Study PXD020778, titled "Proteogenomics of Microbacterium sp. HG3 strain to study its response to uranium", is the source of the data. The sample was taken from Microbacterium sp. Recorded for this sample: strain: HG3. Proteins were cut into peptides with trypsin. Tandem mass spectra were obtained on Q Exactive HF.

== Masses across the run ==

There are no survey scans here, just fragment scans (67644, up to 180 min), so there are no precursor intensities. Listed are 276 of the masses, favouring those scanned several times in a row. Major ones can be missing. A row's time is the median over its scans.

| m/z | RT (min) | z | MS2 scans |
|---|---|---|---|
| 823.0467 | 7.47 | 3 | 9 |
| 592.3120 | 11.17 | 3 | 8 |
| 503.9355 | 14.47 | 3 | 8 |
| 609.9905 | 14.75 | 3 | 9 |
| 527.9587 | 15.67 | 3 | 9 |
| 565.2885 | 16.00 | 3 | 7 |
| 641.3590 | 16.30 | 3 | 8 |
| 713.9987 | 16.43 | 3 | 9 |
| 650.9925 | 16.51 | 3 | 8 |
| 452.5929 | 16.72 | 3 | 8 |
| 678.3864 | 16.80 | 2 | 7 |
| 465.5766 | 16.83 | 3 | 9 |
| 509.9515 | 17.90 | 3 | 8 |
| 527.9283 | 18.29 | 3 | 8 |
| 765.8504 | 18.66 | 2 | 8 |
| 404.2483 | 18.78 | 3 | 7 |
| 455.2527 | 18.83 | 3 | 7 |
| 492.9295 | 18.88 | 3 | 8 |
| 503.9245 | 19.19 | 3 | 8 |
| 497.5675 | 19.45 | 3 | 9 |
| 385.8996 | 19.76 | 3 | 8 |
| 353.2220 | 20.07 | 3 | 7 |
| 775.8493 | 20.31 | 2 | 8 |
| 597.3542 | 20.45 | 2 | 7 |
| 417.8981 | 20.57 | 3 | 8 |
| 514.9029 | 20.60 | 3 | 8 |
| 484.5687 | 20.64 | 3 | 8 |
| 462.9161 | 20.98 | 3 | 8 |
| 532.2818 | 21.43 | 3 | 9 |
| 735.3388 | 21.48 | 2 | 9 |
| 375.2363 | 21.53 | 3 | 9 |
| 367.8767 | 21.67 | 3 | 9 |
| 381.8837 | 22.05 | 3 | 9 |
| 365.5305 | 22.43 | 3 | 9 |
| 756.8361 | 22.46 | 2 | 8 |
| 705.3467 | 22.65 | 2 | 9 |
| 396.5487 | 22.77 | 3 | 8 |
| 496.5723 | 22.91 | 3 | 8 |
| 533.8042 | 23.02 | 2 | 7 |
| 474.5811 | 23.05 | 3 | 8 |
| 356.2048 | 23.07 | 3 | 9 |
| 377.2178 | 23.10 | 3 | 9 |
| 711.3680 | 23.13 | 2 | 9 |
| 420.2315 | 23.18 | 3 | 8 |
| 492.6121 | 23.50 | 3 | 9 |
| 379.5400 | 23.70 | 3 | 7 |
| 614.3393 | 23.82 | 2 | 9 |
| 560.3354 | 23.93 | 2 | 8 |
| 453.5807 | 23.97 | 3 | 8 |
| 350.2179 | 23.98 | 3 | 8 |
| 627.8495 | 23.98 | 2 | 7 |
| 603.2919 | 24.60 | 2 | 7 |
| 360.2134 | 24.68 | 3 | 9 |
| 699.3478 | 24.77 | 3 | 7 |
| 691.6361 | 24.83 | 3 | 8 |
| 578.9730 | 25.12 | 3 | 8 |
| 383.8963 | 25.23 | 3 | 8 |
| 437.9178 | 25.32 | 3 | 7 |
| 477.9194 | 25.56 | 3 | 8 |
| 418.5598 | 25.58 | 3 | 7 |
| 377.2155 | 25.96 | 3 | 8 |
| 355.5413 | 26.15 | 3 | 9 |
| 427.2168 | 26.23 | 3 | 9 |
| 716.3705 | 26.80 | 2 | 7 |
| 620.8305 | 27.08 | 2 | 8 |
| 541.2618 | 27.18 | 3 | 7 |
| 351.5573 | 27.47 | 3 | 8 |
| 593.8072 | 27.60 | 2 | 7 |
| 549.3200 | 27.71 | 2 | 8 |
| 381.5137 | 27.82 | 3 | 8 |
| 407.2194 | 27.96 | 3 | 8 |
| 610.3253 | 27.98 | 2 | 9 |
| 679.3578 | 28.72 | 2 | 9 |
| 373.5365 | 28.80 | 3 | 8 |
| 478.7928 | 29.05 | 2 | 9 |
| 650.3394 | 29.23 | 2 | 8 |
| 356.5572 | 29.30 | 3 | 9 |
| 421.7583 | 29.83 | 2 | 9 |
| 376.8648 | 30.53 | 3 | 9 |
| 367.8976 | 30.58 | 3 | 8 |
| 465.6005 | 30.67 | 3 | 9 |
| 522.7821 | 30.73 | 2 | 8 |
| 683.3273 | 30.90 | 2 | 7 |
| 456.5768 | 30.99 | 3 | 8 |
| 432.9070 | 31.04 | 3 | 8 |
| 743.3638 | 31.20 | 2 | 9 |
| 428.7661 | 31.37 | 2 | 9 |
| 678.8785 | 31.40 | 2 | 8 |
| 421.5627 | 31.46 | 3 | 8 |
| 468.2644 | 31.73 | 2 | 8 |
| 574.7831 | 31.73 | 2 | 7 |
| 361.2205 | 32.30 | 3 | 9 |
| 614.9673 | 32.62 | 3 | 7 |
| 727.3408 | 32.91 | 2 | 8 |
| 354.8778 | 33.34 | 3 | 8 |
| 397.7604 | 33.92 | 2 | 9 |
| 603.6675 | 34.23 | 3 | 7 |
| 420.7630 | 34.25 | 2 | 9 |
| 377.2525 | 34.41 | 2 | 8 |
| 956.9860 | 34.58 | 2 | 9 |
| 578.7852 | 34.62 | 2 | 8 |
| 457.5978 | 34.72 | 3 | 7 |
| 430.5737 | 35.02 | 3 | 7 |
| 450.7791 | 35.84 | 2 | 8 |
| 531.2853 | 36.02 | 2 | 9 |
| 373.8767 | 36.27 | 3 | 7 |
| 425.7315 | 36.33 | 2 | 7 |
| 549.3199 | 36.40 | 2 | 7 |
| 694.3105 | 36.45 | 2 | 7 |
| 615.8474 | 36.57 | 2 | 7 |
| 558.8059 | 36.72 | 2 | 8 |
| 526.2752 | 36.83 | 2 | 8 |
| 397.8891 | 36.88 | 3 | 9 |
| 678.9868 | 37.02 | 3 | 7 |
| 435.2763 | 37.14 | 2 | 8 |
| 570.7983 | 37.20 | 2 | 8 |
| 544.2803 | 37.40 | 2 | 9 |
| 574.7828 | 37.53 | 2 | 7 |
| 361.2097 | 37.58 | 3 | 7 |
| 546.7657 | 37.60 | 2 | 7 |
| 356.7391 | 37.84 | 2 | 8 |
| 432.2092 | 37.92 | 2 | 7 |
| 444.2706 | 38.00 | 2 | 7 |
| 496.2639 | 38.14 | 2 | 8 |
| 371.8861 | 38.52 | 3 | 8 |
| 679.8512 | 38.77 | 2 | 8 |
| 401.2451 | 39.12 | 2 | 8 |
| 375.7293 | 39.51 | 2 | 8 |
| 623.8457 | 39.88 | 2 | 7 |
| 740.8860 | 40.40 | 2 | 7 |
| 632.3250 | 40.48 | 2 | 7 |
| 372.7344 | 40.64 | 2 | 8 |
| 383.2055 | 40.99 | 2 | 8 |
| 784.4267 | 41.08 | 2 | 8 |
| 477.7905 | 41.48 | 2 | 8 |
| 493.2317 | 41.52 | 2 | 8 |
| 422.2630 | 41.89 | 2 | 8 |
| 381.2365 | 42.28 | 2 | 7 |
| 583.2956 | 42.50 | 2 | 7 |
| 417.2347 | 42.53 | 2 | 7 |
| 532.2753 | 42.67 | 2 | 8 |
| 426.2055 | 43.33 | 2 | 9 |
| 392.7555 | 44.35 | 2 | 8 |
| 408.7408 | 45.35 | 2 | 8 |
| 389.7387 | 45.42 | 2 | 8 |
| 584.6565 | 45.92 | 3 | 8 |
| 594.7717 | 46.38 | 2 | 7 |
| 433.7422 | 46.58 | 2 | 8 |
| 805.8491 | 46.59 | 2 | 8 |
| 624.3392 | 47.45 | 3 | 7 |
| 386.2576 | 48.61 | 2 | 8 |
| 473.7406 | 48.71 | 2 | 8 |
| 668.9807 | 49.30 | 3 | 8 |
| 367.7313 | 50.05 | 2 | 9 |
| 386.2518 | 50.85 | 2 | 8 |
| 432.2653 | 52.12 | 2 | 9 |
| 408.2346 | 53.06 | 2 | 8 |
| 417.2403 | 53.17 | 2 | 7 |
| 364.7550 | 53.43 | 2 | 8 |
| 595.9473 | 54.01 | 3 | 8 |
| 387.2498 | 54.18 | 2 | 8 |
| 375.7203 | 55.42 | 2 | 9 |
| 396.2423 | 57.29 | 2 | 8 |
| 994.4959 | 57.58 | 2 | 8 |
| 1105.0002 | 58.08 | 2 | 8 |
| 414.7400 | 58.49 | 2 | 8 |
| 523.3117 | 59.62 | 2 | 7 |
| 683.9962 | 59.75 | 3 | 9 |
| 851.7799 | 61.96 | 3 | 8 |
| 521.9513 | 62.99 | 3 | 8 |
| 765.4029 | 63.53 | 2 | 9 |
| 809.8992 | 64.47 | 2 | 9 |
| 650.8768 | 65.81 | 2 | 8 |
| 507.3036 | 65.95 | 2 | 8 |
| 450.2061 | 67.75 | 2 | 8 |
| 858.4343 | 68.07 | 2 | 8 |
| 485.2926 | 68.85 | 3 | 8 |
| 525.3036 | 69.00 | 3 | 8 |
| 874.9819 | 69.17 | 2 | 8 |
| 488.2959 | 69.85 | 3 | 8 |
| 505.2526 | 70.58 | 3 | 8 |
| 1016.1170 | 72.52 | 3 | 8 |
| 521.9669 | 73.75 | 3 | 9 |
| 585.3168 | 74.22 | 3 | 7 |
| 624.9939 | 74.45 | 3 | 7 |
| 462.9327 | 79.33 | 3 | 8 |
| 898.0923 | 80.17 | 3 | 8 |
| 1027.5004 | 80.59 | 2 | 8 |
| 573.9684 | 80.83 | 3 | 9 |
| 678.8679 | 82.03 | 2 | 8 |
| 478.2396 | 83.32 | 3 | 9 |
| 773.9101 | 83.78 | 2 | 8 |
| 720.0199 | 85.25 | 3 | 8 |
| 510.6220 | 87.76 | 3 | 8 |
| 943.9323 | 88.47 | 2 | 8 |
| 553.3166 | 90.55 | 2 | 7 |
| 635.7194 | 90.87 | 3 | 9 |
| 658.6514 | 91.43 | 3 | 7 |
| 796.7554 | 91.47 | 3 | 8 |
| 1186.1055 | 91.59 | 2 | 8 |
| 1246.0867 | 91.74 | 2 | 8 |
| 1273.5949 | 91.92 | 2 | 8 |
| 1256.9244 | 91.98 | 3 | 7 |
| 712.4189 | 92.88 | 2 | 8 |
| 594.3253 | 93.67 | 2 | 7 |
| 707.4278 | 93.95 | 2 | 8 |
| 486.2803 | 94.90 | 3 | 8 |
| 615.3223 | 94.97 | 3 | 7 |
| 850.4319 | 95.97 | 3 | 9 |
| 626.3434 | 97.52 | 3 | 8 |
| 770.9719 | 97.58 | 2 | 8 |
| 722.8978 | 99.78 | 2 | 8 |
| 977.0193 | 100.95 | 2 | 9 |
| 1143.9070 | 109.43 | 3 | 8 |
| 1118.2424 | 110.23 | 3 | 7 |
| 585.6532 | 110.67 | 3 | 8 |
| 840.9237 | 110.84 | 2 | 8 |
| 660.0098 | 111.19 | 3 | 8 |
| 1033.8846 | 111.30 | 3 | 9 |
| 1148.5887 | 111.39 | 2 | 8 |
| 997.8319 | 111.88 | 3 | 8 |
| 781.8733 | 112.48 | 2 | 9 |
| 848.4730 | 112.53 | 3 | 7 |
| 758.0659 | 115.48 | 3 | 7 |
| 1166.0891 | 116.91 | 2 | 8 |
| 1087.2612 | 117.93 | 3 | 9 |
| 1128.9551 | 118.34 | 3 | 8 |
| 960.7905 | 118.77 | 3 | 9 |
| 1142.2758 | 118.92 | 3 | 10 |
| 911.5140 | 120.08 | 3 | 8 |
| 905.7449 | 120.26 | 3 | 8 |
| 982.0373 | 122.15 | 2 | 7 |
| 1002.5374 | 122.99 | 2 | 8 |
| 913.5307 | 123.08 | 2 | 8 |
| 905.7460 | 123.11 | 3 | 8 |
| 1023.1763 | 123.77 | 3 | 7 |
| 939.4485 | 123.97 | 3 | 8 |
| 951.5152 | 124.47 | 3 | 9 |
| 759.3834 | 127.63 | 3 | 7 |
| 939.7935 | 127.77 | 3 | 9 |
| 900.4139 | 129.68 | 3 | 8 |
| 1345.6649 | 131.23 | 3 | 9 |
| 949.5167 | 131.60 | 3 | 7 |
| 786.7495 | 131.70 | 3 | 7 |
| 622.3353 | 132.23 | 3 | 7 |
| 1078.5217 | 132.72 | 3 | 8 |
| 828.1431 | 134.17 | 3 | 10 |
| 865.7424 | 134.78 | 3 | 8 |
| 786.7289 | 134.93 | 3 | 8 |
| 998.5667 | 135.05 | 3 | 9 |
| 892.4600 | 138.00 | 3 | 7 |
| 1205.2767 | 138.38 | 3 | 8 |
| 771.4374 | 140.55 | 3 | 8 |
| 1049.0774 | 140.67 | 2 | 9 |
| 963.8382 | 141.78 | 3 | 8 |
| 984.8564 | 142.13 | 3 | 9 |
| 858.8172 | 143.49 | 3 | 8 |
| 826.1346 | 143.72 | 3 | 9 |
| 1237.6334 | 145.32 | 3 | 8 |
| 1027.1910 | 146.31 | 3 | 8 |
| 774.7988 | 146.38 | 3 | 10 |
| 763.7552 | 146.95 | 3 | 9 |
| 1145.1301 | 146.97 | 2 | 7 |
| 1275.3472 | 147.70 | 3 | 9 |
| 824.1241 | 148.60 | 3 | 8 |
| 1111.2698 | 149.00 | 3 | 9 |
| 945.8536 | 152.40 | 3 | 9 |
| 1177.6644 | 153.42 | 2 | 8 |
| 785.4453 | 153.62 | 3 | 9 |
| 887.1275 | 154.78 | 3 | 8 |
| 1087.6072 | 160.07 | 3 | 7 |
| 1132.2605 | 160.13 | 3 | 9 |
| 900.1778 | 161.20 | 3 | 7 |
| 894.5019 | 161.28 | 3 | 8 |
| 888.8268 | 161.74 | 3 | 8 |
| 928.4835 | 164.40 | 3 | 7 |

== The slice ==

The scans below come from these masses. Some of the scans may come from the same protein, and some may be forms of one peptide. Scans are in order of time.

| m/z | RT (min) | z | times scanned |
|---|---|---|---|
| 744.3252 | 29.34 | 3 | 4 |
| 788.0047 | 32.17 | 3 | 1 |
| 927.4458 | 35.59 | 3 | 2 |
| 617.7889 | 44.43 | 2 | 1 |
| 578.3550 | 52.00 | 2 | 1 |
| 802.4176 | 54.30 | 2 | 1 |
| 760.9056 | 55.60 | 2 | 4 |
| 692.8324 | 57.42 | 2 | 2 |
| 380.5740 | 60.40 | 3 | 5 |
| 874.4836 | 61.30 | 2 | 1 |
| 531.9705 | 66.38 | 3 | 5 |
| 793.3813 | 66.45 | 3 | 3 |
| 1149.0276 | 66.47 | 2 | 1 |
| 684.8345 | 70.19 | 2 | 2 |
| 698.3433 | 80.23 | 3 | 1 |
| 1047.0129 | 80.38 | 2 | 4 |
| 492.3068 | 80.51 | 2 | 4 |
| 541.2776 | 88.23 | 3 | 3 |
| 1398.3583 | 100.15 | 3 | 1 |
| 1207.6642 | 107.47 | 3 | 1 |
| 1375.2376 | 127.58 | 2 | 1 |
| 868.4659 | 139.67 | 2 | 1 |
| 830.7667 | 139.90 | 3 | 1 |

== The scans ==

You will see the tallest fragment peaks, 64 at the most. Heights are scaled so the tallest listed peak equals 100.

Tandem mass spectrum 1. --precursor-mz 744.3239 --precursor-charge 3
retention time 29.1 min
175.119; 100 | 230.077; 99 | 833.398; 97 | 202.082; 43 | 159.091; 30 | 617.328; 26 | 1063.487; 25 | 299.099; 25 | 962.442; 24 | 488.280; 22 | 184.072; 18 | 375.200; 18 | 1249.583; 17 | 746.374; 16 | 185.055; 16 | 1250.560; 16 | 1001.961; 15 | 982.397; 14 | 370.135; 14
Fragment matches: 175.119 y1 +R; 375.200 y3 +AE; 488.280 y4 +L; 617.328 y5 +E; 746.374 y6 +E; 833.398 y7 +S; 962.442 y8 +E; 1063.487 y9 +T; 1249.583 y10 +W; 230.077 b2 +ND; 982.397 b9; 299.099 b3-H2O; 370.135 b4-H2O; 202.082 a2; 159.091 W immonium
Suggested sequence: NDSAAHRDDWTESEELAER
ID confidence: very high
Also possible: none found
Protein: Glyceraldehyde-3-phosphate dehydrogenase (NMQ05_12475, A0ACD4B3L6, Microbacterium maritypicum)

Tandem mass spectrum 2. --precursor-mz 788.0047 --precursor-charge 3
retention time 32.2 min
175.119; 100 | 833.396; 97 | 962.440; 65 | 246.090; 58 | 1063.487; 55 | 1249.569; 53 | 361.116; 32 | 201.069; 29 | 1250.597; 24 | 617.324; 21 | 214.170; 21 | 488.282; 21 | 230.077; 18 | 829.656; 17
Compared with scan 1, the neutral mass is about 131.04 Da heavier. The peaks in common include that scan's y1, y4, y5, y7, y8, y9 and y10. Moved by the same mass: scan 1's b2 to 361.116 (b3 here).
Fragment matches: 175.119 y1 +R; 488.282 y4 +LAE; 617.324 y5 +E; 833.396 y7 +SE; 962.440 y8 +E; 1063.487 y9 +T; 1249.569 y10 +W; 246.090 b2 +MN; 361.116 b3 +D; 230.077 int ND
Suggested sequence: MNDSAAHRDDWTESEELAER
ID confidence: high
Also possible: none found
Protein: Glyceraldehyde-3-phosphate dehydrogenase (NMQ05_12475, A0ACD4B3L6, Microbacterium maritypicum)

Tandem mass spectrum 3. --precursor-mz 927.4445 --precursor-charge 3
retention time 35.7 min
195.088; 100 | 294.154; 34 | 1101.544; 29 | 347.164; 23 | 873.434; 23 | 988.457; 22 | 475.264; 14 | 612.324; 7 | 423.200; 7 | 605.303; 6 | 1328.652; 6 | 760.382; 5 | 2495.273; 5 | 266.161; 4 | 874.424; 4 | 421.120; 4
Fragment matches: 347.164 y3 +GDR; 475.264 y4 +K; 612.324 y5 +H; 873.434 y7 +NF; 988.457 y8 +D; 1101.544 y9 +I; 1328.652 y11 +NL; 195.088 b2 +GH; 294.154 b3 +V; 423.200 b4 +E; 760.382 b7 +TVH; 605.303 b6-H2O; 266.161 a3
Suggested sequence: GHVETVHSFTNDQNLIDNFHKGDR
ID confidence: high
Also possible: none found
Protein: Glyceraldehyde-3-phosphate dehydrogenase (NMQ05_12475, A0ACD4B3L6, Microbacterium maritypicum)

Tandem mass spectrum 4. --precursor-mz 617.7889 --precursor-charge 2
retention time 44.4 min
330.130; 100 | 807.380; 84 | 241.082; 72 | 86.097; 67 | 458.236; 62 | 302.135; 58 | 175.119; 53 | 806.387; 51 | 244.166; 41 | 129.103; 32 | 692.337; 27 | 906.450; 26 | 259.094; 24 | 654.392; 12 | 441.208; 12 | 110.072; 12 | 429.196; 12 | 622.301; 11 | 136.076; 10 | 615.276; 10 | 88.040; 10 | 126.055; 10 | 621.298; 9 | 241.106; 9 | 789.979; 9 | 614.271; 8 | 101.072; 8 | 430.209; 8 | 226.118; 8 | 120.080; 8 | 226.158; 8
Fragment matches: 175.119 y1 +R; 458.236 y4 +PGE; 621.298 y5 +Y; 692.337 y6 +A; 806.387 y7 +N; 259.094 b2 +[Acetyl]-TD; 330.130 b3 +A; 429.196 b4 +V; 614.271 b6 +NA; 441.208 y4-NH3; 241.082 b2-H2O; 302.135 a3; 88.040 D immonium; 136.076 Y immonium
Suggested sequence: [Acetyl]-TDAVNAYPGER
ID confidence: very high
Also possible: none found
Protein: RDD family protein (F6W70_08970, A0A4Y4B8Q8, Microbacterium maritypicum)

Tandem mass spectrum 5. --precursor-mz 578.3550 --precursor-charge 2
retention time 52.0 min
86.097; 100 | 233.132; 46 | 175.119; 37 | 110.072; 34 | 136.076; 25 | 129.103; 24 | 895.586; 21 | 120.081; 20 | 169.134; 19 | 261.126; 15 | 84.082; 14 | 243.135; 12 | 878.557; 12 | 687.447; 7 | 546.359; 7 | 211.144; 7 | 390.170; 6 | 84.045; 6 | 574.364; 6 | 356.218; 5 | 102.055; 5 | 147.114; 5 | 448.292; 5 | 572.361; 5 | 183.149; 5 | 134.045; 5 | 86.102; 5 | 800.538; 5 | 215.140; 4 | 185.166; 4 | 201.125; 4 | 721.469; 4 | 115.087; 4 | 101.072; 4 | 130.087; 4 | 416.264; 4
Fragment matches: 175.119 y1 +R; 572.361 y5; 895.586 y8 +PLI; 448.292 y8++; 261.126 b2 +M[Oxidation]I; 878.557 y8-NH3; 233.132 a2; 546.359 parent-CH4SO++; 183.149 int IP-CO; 211.144 int IP; 86.097 L/I immonium
Suggested sequence: M[Oxidation]IPLIGALRR
ID confidence: high
Also possible: none found
Protein: Glyceraldehyde-3-phosphate dehydrogenase (NMQ05_12475, A0ACD4B3L6, Microbacterium maritypicum)

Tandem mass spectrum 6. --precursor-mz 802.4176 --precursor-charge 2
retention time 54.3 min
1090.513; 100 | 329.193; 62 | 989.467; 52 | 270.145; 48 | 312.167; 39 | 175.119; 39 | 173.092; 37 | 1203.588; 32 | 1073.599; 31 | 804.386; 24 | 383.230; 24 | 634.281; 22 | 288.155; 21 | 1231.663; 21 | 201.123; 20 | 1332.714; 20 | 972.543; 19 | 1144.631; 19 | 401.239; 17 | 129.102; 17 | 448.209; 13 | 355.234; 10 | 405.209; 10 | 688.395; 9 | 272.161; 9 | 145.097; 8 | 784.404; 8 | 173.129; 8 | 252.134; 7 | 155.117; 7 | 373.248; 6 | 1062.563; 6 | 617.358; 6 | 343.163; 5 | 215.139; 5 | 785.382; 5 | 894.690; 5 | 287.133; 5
Fragment matches: 175.119 y1 +R; 448.209 y4 +ASD; 634.281 y6 +GE; 804.386 y8 +GI; 989.467 y10 +GQ; 1090.513 y11 +T; 1203.588 y12 +I; 201.123 b2 +LS; 288.155 b3 +S; 401.239 b4 +L; 270.145 b3-H2O; 383.230 b4-H2O; 173.129 a2; 373.248 a4; 215.139 int IT; 272.161 int ITG; 287.133 int TGQ
Suggested sequence: LSSLITGQGIGEASDR
ID confidence: very high
Also possible: none found

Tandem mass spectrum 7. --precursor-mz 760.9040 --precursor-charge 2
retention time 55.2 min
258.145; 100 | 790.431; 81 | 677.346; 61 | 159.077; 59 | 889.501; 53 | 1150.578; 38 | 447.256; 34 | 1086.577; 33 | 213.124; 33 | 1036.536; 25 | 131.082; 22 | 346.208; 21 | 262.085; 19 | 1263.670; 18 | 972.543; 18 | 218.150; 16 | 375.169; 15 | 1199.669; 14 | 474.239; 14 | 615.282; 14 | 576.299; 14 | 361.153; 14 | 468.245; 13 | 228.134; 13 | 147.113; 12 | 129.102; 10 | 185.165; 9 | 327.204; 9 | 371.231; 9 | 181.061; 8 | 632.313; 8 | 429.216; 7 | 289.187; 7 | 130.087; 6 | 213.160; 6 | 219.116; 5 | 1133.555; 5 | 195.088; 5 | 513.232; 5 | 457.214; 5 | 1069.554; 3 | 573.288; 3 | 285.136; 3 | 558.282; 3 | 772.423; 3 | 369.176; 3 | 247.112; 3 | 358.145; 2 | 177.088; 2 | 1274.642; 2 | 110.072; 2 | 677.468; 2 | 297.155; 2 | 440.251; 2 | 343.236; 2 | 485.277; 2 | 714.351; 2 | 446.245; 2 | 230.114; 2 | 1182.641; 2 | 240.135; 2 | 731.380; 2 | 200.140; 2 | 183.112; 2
Fragment matches: 147.113 y1 +K; 218.150 y2 +A; 289.187 y3 +A; 346.208 y4 +G; 447.256 y5 +T; 576.299 y6 +E; 677.346 y7 +T; 790.431 y8 +I; 889.501 y9 +V; 1036.536 y10 +M[Oxidation]; 1150.578 y11 +N; 1263.670 y12 +L; 159.077 b2 +SA; 258.145 b3 +V; 371.231 b4 +L; 485.277 b5 +N; 632.313 b6 +M[Oxidation]; 731.380 b7 +V; 129.102 y1-H2O; 130.087 y1-NH3; 200.140 y2-H2O; 772.423 y8-H2O; 972.543 y10-CH4SO; 1086.577 y11-CH4SO; 1133.555 y11-NH3; 1199.669 y12-CH4SO; 240.135 b3-H2O; 468.245 b5-NH3; 615.282 b6-NH3; 714.351 b7-NH3; 131.082 a2; 343.236 a4; 185.165 int VL-CO; 213.160 int VL; 219.116 int M[Oxidation]V-CO; 228.134 int LN; 230.114 int TGA; 247.112 int M[Oxidation]V; 262.085 int NM[Oxidation]; 327.204 int VLN; 361.153 int NM[Oxidation]V; 375.169 int LNM[Oxidation]; 474.239 int VLNM[Oxidation]
Suggested sequence: SAVLNM[Oxidation]VITETGAAK
ID confidence: very high
Also possible: none found
Protein: Glyceraldehyde-3-phosphate dehydrogenase (NMQ05_12475, A0ACD4B3L6, Microbacterium maritypicum)

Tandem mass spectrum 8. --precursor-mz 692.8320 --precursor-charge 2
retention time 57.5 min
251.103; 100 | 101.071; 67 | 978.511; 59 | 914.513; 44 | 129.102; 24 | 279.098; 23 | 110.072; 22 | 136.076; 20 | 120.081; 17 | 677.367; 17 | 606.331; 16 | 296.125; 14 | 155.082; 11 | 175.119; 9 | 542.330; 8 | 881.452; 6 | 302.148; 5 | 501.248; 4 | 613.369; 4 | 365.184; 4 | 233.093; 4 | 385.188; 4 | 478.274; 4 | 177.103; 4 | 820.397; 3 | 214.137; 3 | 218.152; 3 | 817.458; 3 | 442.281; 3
Fragment matches: 218.152 y2 +AK; 365.184 y3 +M[Oxidation]; 478.274 y4 +L; 606.331 y6 +GA; 677.367 y7 +A; 881.452 y9 +GF; 978.511 y10 +P; 279.098 b2 +DY; 129.102 y1-H2O; 542.330 y6-CH4SO; 613.369 y7-CH4SO; 817.458 y9-CH4SO; 914.513 y10-CH4SO; 251.103 a2; 155.082 int PG; 302.148 int PGF; 501.248 int PGFAGA; 101.071 Q immonium; 120.081 F immonium; 136.076 Y immonium
Suggested sequence: DYQPGFAGALM[Oxidation]AK
ID confidence: very high
Also possible: none found
Protein: 3-hydroxyisobutyrate dehydrogenase (mmsB, A0ACD4B4L6, Microbacterium maritypicum)

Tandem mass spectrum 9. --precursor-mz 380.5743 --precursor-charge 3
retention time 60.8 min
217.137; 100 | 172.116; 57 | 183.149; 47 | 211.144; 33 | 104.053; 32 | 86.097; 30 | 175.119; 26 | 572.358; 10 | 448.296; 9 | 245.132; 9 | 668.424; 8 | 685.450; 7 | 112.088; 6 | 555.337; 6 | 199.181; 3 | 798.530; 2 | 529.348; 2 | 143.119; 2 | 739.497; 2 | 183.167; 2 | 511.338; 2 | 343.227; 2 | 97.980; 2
Relative to scan 5, this peptide measures about 15.99 Da lighter. The peaks in common include scan 5's y1, y5 and y8++. Shifted by that mass: scan 5's b2 to 245.132.
Fragment matches: 175.119 y1 +R; 572.358 y5; 685.450 y6 +I; 343.227 y6++; 798.530 y7 +L; 448.296 y8++ +P; 245.132 b2 +MI; 555.337 y5-NH3; 668.424 y6-NH3; 217.137 a2; 183.149 int IP-CO; 211.144 int IP; 86.097 L/I immonium; 104.053 M immonium; 112.088 R-NH3 immonium
Suggested sequence: MIPLIGALRR
ID confidence: very high
Also possible: none found
Protein: Glyceraldehyde-3-phosphate dehydrogenase (NMQ05_12475, A0ACD4B3L6, Microbacterium maritypicum)

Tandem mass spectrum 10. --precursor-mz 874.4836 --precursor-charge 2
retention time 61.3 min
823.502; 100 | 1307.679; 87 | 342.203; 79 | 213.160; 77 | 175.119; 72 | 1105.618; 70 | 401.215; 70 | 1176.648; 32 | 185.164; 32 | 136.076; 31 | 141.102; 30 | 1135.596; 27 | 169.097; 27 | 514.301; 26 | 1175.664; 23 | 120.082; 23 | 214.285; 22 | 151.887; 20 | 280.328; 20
Fragment matches: 175.119 y1 +R; 401.215 y3 +PE; 514.301 y4 +L; 823.502 y7 +PIV; 1175.664 y11; 213.160 b2 +VL; 342.203 b3 +E; 185.164 a2
Suggested sequence: VLEVMAGSHPIVLPER at M+1
ID confidence: high
Also possible: none found
Protein: Glyceraldehyde-3-phosphate dehydrogenase (NMQ05_12475, A0ACD4B3L6, Microbacterium maritypicum)

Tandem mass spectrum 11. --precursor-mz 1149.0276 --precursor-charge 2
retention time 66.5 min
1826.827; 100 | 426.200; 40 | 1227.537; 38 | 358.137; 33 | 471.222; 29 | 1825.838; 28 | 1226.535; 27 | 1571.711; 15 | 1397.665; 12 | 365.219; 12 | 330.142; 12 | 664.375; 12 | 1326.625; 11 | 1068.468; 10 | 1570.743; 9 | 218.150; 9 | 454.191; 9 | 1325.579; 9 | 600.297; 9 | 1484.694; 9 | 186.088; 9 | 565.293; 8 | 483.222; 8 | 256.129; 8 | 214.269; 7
Fragment matches: 218.150 y2 +AK; 365.219 y3 +F; 565.293 y5 +AE; 664.375 y6 +V; 1068.468 y9 +EC[Carbamidomethyl]D; 1226.535 y11 +SA; 1325.579 y12 +V; 1825.838 y18; 471.222 b5; 454.191 b5-NH3; 256.129 int PGT; 358.137 int GDNA; 1227.537 y11 iso1; 1826.827 y18 iso1
Suggested sequence: IGDNAPGTSSAVSAEC[Carbamidomethyl]DVAEFAK at M+1
ID confidence: high
Also possible: none found

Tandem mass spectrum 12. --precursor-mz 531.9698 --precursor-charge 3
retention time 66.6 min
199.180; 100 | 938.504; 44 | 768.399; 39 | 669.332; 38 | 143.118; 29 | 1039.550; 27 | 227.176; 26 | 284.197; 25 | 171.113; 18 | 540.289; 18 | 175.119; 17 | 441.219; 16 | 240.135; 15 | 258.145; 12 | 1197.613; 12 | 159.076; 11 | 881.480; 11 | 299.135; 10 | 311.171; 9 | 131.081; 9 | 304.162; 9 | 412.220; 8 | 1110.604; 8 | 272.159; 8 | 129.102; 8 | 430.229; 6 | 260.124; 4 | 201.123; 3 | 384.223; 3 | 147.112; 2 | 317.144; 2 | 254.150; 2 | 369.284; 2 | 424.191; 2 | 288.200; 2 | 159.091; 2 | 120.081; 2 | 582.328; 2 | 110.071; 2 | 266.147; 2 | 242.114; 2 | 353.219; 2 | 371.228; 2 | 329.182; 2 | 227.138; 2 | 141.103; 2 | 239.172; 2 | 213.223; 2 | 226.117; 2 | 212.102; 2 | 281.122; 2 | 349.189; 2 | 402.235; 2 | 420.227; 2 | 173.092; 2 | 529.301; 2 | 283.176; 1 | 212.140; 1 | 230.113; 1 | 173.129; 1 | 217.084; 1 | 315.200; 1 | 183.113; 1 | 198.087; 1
Fragment matches: 175.119 y1 +R; 304.162 y2 +E; 441.219 y3 +H; 540.289 y4 +V; 669.332 y5 +E; 768.399 y6 +V; 881.480 y7 +L; 938.504 y8 +G; 1039.550 y9 +T; 1197.613 y11 +SA; 227.176 b2 +LL; 284.197 b3 +G; 424.191 y3-NH3; 199.180 a2; 131.081 int SA-CO; 143.118 int LG-CO; 159.076 int SA; 171.113 int LG; 173.092 int AT; 173.129 int LS-CO; 183.113 int LS-H2O; 201.123 int LS; 212.102 int ATG-H2O; 230.113 int ATG; 240.135 int GLS-H2O; 242.114 int SAT-H2O; 254.150 int LSA-H2O; 258.145 int GLS; 260.124 int SAT; 272.159 int LSA; 317.144 int SATG; 329.182 int GLSA; 371.228 int LGLS; 110.071 H immonium
Suggested sequence: LLGLSATGLVEVHER
ID confidence: very high
Also possible: none found
Protein: Glyceraldehyde-3-phosphate dehydrogenase (NMQ05_12475, A0ACD4B3L6, Microbacterium maritypicum)

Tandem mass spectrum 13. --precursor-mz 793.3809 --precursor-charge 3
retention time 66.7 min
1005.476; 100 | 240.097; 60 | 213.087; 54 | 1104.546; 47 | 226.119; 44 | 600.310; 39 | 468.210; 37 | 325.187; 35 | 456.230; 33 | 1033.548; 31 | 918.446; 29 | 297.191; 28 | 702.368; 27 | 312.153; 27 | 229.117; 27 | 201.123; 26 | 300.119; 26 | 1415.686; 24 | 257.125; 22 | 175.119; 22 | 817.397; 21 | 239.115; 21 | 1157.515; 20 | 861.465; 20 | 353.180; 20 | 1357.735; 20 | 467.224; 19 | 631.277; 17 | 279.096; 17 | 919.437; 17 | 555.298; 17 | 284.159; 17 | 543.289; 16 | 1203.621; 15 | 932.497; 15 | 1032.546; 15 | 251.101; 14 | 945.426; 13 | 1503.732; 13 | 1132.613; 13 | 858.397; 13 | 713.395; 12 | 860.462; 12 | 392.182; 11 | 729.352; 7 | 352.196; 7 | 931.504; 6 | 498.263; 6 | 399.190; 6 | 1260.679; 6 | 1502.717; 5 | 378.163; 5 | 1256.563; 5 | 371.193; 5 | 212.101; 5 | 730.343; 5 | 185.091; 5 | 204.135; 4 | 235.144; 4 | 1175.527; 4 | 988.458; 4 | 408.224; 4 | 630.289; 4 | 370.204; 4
Fragment matches: 175.119 y1 +R; 456.230 y4 +GSH; 555.298 y5 +V; 702.368 y6 +F; 817.397 y7 +D; 918.446 y8 +T; 1005.476 y9 +S; 1104.546 y10 +V; 1203.621 y11 +V; 1415.686 y13 +PD; 1502.717 y14 +S; 257.125 b2 +QQ; 370.204 b3 +I; 1175.527 b10; 988.458 y9-NH3; 239.115 b2-H2O; 240.097 b2-NH3; 352.196 b3-H2O; 353.180 b3-NH3; 467.224 b4-H2O; 468.210 b4-NH3; 630.289 b5-H2O; 631.277 b5-NH3; 729.352 b6-H2O; 730.343 b6-NH3; 858.397 b7-H2O; 945.426 b8-H2O; 1157.515 b10-H2O; 1256.563 b11-H2O; 185.091 int SP; 201.123 int ID-CO; 213.087 int PD; 229.117 int ID; 251.101 int DY-CO; 279.096 int DY; 300.119 int SPD; 392.182 int IDY; 399.190 int SPDV
Suggested sequence: QQIDYVESPDVVSTDFVGSHR
ID confidence: very high
Also possible: none found
Protein: Glyceraldehyde-3-phosphate dehydrogenase (NMQ05_12475, A0ACD4B3L6, Microbacterium maritypicum)

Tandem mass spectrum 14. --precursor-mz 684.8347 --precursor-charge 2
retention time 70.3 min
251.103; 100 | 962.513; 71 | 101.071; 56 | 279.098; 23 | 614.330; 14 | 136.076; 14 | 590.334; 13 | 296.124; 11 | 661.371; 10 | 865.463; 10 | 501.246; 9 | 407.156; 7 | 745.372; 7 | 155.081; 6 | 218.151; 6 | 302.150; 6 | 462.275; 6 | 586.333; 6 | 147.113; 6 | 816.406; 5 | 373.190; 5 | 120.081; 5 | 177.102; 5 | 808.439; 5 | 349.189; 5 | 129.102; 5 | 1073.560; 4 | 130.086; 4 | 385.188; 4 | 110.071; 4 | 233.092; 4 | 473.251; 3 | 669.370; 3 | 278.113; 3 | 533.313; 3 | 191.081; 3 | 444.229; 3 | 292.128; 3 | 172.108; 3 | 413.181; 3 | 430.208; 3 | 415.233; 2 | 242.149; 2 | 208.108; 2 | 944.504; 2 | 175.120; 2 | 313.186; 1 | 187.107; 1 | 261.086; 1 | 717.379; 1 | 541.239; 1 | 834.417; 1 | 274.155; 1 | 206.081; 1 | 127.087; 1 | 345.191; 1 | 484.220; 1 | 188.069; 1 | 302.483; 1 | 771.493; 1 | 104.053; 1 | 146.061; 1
Compared with scan 8, this peptide measures about 15.99 Da lighter. The peaks in common include scan 8's b2 and y2. Moved by the same mass: scan 8's y3 to 349.189, y4 to 462.275, y6 to 590.334, y7 to 661.371, y9 to 865.463.
Fragment matches: 147.113 y1 +K; 218.151 y2 +A; 349.189 y3 +M; 462.275 y4 +L; 533.313 y5 +A; 590.334 y6 +G; 661.371 y7 +A; 808.439 y8 +F; 865.463 y9 +G; 962.513 y10 +P; 279.098 b2 +DY; 407.156 b3 +Q; 129.102 y1-H2O; 130.086 y1-NH3; 473.251 y10-NH3++; 261.086 b2-H2O; 251.103 a2; 127.087 int PG-CO; 155.081 int PG; 242.149 int GAL; 292.128 int YQ; 302.150 int PGF; 313.186 int AGAL; 373.190 int PGFA; 430.208 int QPGF; 501.246 int PGFAGA; 101.071 Q immonium; 104.053 M immonium; 120.081 F immonium; 136.076 Y immonium
Suggested sequence: DYQPGFAGALMAK
ID confidence: very high
Also possible: none found
Protein: 3-hydroxyisobutyrate dehydrogenase (mmsB, A0ACD4B4L6, Microbacterium maritypicum)

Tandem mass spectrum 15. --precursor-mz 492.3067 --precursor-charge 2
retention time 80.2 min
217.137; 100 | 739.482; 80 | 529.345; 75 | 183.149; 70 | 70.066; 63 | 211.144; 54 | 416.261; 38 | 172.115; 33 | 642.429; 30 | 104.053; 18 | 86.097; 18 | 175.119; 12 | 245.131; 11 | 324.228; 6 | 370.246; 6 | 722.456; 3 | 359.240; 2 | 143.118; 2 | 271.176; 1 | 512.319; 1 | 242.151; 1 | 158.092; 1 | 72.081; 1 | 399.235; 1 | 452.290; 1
Compared with scan 9, this peptide measures about 156.10 Da lighter. Shared peaks include scan 9's b2 and y1. Shifted by that mass, divided by the ion's charge: scan 9's y5 to 416.261 (y4 here), y6 to 529.345 (y5 here), y7 to 642.429 (y6 here), y8++ to 370.246 (y7++ here).
Fragment matches: 175.119 y1 +R; 359.240 y3 +AL; 416.261 y4 +G; 529.345 y5 +I; 642.429 y6 +L; 739.482 y7 +P; 370.246 y7++; 245.131 b2 +MI; 158.092 y1-NH3; 271.176 y2-NH3; 399.235 y4-NH3; 512.319 y5-NH3; 722.456 y7-NH3; 217.137 a2; 183.149 int IP-CO; 211.144 int IP; 242.151 int IGA; 324.228 int IPL; 70.066 P immonium; 86.097 L/I immonium; 104.053 M immonium
Suggested sequence: MIPLIGALR
ID confidence: very high
Also possible: none found
Protein: Glyceraldehyde-3-phosphate dehydrogenase (NMQ05_12475, A0ACD4B3L6, Microbacterium maritypicum)

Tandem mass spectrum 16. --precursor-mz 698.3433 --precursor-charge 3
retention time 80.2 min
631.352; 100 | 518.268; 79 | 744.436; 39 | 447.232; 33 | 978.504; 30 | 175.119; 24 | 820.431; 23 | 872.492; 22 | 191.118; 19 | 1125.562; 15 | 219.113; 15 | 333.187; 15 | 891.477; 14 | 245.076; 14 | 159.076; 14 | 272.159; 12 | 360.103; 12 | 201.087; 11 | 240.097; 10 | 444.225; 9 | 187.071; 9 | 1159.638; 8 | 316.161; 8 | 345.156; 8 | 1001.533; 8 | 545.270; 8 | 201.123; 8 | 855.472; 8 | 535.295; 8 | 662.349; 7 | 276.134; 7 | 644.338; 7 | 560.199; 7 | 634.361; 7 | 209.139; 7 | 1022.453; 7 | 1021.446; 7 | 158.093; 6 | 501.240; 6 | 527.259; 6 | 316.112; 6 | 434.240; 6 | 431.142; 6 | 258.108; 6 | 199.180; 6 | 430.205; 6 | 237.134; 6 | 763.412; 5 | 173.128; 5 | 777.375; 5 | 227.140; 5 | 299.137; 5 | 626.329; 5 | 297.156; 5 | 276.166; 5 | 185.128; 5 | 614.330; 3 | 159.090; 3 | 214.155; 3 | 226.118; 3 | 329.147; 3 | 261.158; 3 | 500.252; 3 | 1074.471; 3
Fragment matches: 175.119 y1 +R; 276.166 y2 +T; 333.187 y3 +G; 447.232 y4 +N; 518.268 y5 +A; 631.352 y6 +I; 744.436 y7 +I; 872.492 y8 +Q; 1001.533 y9 +E; 219.113 b2 +FA; 276.134 b3 +G; 662.349 b7; 777.375 b8 +D; 1021.446 b10 +ED; 158.093 y1-NH3; 316.161 y3-NH3; 430.205 y4-NH3; 500.252 y5-H2O; 501.240 y5-NH3; 614.330 y6-NH3; 855.472 y8-NH3; 345.156 b4-H2O; 444.225 b5-H2O; 545.270 b6-H2O; 644.338 b7-H2O; 1074.471 b11-H2O; 191.118 a2; 173.128 int VT-CO; 185.128 int IA; 187.071 int DA; 201.087 int AE; 201.123 int VT; 240.097 int EQ-H2O; 245.076 int DE; 258.108 int EQ; 316.112 int EDA; 329.147 int AEQ; 360.103 int DED; 431.142 int DEDA; 1022.453 b10 iso1
Suggested sequence: FAGSVTVDEDAEQIIANGTR
ID confidence: very high
Also possible: none found
Protein: Glyceraldehyde-3-phosphate dehydrogenase (NMQ05_12475, A0ACD4B3L6, Microbacterium maritypicum)
Probably co-isolated: SALFSAGEVAAFAR (2+, m/z 698.87): 159.076 b2; 272.159 b3; 535.295 y5; 763.412 y7; 820.431 y8; 978.504 y10; 1125.562 y11

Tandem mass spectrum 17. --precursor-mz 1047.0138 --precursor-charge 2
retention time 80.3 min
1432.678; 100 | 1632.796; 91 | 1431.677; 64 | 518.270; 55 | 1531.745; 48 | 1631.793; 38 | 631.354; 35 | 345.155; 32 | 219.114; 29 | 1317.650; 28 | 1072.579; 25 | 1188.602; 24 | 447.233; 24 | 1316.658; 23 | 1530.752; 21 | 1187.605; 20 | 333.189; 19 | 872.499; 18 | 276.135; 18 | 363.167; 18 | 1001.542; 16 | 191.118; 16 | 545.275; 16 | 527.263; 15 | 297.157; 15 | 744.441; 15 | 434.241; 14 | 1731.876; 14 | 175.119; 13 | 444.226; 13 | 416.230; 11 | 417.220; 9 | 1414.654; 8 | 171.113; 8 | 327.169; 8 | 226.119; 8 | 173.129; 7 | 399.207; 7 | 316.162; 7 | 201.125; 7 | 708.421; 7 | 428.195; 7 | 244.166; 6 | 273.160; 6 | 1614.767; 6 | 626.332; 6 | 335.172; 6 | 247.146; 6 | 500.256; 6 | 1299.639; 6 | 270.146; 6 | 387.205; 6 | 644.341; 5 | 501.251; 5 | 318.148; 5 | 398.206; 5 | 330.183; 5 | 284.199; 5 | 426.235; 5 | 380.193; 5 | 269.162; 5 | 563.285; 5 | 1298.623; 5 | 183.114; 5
Same neutral mass as scan 16, in a different charge state and at about the same time. Recurring here: scan 16's y1, y3, y4, y5, y6, y7, y8 and y9.
Fragment matches: 175.119 y1 +R; 333.189 y3 +GT; 447.233 y4 +N; 518.270 y5 +A; 631.354 y6 +I; 744.441 y7 +I; 872.499 y8 +Q; 1001.542 y9 +E; 1072.579 y10 +A; 1187.605 y11 +D; 1316.658 y12 +E; 1431.677 y13 +D; 1530.752 y14 +V; 1631.793 y15 +T; 219.114 b2 +FA; 276.135 b3 +G; 363.167 b4 +S; 563.285 b6 +VT; 316.162 y3-NH3; 500.256 y5-H2O; 1414.654 y13-NH3; 1614.767 y15-NH3; 345.155 b4-H2O; 444.226 b5-H2O; 545.275 b6-H2O; 644.341 b7-H2O; 191.118 a2; 335.172 a4; 173.129 int VT-CO; 183.114 int VT-H2O; 201.125 int VT; 1188.602 y11 iso1; 1317.650 y12 iso1; 1432.678 y13 iso1
Suggested sequence: FAGSVTVDEDAEQIIANGTR
ID confidence: very high
Also possible: none found
Protein: Glyceraldehyde-3-phosphate dehydrogenase (NMQ05_12475, A0ACD4B3L6, Microbacterium maritypicum)

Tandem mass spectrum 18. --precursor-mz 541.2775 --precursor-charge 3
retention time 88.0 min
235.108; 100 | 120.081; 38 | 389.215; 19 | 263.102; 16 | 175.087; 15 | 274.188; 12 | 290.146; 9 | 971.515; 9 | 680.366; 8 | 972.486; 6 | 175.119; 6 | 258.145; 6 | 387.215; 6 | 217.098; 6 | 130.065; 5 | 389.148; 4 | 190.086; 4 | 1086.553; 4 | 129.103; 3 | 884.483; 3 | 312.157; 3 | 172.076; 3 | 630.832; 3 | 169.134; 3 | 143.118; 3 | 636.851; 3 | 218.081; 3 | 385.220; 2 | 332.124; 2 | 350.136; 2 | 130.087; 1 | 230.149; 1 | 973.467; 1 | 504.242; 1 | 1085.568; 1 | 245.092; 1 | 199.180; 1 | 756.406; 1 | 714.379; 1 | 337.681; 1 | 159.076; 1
Fragment matches: 274.188 y2 +RV; 389.215 y3 +D; 504.242 y4 +D; 387.215 y6++ +IR; 636.851 y11++; 680.366 y12++ +S; 263.102 b2 +DF; 350.136 b3 +S; 756.406 y6-NH3; 1085.568 y9-NH3; 245.092 b2-H2O; 332.124 b3-H2O; 389.148 b4-H2O; 235.108 a2; 258.145 int SGI; 385.220 int DIR; 120.081 F immonium
Suggested sequence: DFSGIITDIRDDRV
ID confidence: high
Also possible: none found
Protein: 3-hydroxyisobutyrate dehydrogenase (mmsB, A0ACD4B4L6, Microbacterium maritypicum)

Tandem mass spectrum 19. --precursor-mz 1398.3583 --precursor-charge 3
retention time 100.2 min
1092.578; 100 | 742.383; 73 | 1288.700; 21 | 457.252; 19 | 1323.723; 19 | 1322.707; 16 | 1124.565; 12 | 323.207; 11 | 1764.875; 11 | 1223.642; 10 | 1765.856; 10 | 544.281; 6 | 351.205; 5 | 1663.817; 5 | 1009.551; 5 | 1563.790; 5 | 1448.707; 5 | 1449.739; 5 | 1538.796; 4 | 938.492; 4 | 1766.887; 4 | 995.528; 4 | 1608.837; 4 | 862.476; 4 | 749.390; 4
Fragment matches: 457.252 y4; 544.281 y5 +S; 742.383 y7 +PT; 938.492 y9 +PV; 995.528 y10 +G; 1092.578 y11 +P; 1288.700 y13 +PV; 1663.817 y16 +TNC[Carbamidomethyl]; 1764.875 y17 +T; 749.390 b7; 862.476 b8 +L; 1009.551 b9 +F; 1124.565 b10 +D; 1223.642 b11 +V; 1322.707 b12 +V; 1608.837 b15 +SQA
Suggested sequence: LGLEHQALFDVVSQASGQC[Carbamidomethyl]WSITTNC[Carbamidomethyl]PVPGPVPTSPANR at M+2
ID confidence: high
Also possible: none found
Protein: 3-hydroxyisobutyrate dehydrogenase (mmsB, A0ACD4B4L6, Microbacterium maritypicum)

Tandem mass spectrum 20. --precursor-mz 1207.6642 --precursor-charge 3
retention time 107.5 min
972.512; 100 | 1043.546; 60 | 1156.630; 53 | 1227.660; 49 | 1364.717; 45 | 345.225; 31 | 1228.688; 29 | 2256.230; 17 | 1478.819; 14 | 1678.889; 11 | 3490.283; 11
Fragment matches: 345.225 y3 +VAR; 972.512 y10; 1043.546 y11 +A; 1156.630 y12 +L; 1227.660 y13 +A; 1364.717 y14 +H; 1678.889 b33-NH3++
Suggested sequence: VAQLGHERLPIEDSLAVLEAIHALAPGASSLDVAR at M+2
ID confidence: low
Also possible: none found
Protein: Glyceraldehyde-3-phosphate dehydrogenase (NMQ05_12475, A0ACD4B3L6, Microbacterium maritypicum), if the peptide is right

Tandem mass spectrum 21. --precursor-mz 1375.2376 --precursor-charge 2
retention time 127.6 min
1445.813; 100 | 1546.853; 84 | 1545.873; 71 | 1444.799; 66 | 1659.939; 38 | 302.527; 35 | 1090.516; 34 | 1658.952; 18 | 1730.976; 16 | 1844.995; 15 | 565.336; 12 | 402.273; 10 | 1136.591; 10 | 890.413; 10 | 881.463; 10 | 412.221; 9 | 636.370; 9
Fragment matches: 402.273 y4; 565.336 y5 +Y; 636.370 y6 +A; 1444.799 y14; 1545.873 y15 +T; 1658.952 y16 +I; 1090.516 b11; 1445.813 y14 iso1
Suggested sequence: IISAASC[Carbamidomethyl]TTNAITPVLAAIDEAYGVVK at M+1
ID confidence: low
Also possible: ILSAASC[Carbamidomethyl]TTNAITPVLAAIDEAYGVVK at M+1 (very low)
The sequence fits with Ile and with Leu.
Protein: Glyceraldehyde-3-phosphate dehydrogenase (NMQ05_12475, A0ACD4B3L6, Microbacterium maritypicum), if the peptide is right

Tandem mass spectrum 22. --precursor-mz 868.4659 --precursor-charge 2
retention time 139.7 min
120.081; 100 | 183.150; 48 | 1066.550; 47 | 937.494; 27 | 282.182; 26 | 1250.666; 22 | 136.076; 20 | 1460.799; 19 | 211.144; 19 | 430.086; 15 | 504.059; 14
Fragment matches: 937.494 y8; 1066.550 y9 +E; 1250.666 y11 +AL; 1460.799 y13 +PI; 183.150 int PI-CO; 211.144 int PI; 282.182 int PIA; 120.081 F immonium
Suggested sequence: GAFPIALEAFLNSVMR
ID confidence: high
Also possible: none found

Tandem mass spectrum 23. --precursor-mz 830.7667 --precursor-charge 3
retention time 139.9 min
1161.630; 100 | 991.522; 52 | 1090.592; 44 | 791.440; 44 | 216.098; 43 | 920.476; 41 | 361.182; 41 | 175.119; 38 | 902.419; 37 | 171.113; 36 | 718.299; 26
Fragment matches: 175.119 y1 +R; 361.182 y3 +GE; 791.440 y7; 920.476 y8 +E; 991.522 y9 +A; 1090.592 y10 +V; 1161.630 y11 +A; 718.299 b6; 902.419 b8 +LA; 171.113 int AV; 216.098 int SQ
Suggested sequence: VC[Carbamidomethyl]NNMVLAVSQIAVAEAFVLGER
ID confidence: high
Also possible: none found
Protein: 3-hydroxyisobutyrate dehydrogenase (mmsB, A0ACD4B4L6, Microbacterium maritypicum)

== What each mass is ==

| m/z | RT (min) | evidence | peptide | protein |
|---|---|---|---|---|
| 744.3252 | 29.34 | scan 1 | NDSAAHRDDWTESEELAER | Glyceraldehyde-3-phosphate dehydrogenase (A0ACD4B3L6) |
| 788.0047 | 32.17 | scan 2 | MNDSAAHRDDWTESEELAER | Glyceraldehyde-3-phosphate dehydrogenase (A0ACD4B3L6) |
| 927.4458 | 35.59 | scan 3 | GHVETVHSFTNDQNLIDNFHKGDR | Glyceraldehyde-3-phosphate dehydrogenase (A0ACD4B3L6) |
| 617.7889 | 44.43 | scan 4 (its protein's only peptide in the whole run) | [Acetyl]-TDAVNAYPGER | RDD family protein (A0A4Y4B8Q8) (rests on one peptide) |
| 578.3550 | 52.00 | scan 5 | M[Oxidation]IPLIGALRR | Glyceraldehyde-3-phosphate dehydrogenase (A0ACD4B3L6) |
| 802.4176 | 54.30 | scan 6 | LSSLITGQGIGEASDR | - |
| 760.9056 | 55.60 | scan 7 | SAVLNM[Oxidation]VITETGAAK | Glyceraldehyde-3-phosphate dehydrogenase (A0ACD4B3L6) |
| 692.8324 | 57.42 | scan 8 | DYQPGFAGALM[Oxidation]AK | mmsB |
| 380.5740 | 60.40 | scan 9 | MIPLIGALRR | Glyceraldehyde-3-phosphate dehydrogenase (A0ACD4B3L6) |
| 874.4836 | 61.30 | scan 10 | VLEVMAGSHPIVLPER at M+1 | Glyceraldehyde-3-phosphate dehydrogenase (A0ACD4B3L6) |
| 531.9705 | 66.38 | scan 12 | LLGLSATGLVEVHER | Glyceraldehyde-3-phosphate dehydrogenase (A0ACD4B3L6) |
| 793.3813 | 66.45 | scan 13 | QQIDYVESPDVVSTDFVGSHR | Glyceraldehyde-3-phosphate dehydrogenase (A0ACD4B3L6) |
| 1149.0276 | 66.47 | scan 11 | IGDNAPGTSSAVSAEC[Carbamidomethyl]DVAEFAK at M+1 | - |
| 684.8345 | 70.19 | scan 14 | DYQPGFAGALMAK | mmsB |
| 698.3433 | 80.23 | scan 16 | FAGSVTVDEDAEQIIANGTR | Glyceraldehyde-3-phosphate dehydrogenase (A0ACD4B3L6) |
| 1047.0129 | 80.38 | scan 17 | FAGSVTVDEDAEQIIANGTR | Glyceraldehyde-3-phosphate dehydrogenase (A0ACD4B3L6) |
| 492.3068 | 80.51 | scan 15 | MIPLIGALR | Glyceraldehyde-3-phosphate dehydrogenase (A0ACD4B3L6) |
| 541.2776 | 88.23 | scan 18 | DFSGIITDIRDDRV | mmsB |
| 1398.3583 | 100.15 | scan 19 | LGLEHQALFDVVSQASGQC[Carbamidomethyl]WSITTNC[Carbamidomethyl]PVPGPVPTSPANR at M+2 | mmsB |
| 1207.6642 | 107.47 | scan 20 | VAQLGHERLPIEDSLAVLEAIHALAPGASSLDVAR at M+2 (uncertain) | Glyceraldehyde-3-phosphate dehydrogenase (A0ACD4B3L6), if the peptide is right |
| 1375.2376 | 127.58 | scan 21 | IISAASC[Carbamidomethyl]TTNAITPVLAAIDEAYGVVK at M+1 (only a guess) | Glyceraldehyde-3-phosphate dehydrogenase (A0ACD4B3L6), if the peptide is right |
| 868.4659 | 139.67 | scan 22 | GAFPIALEAFLNSVMR | - |
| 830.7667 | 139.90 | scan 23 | VC[Carbamidomethyl]NNMVLAVSQIAVAEAFVLGER | mmsB |

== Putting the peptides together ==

- Scans 1, 2, 3, 5, 7, 9, 10, 12, 13, 15, 16 and 17: 10 peptides of Glyceraldehyde-3-phosphate dehydrogenase (NMQ05_12475, A0ACD4B3L6, Microbacterium maritypicum). These scans cover residues 1-30, 43-57, 183-202, 306-329, 333-347, 405-425 and 460-475 of its 482 residues. Scans 20 and 21 may belong here too.
- Scans 8, 14, 18, 19 and 23: 4 peptides of 3-hydroxyisobutyrate dehydrogenase (mmsB, A0ACD4B4L6, Microbacterium maritypicum). These scans cover residues 176-250 and 288-301 of its 301 residues.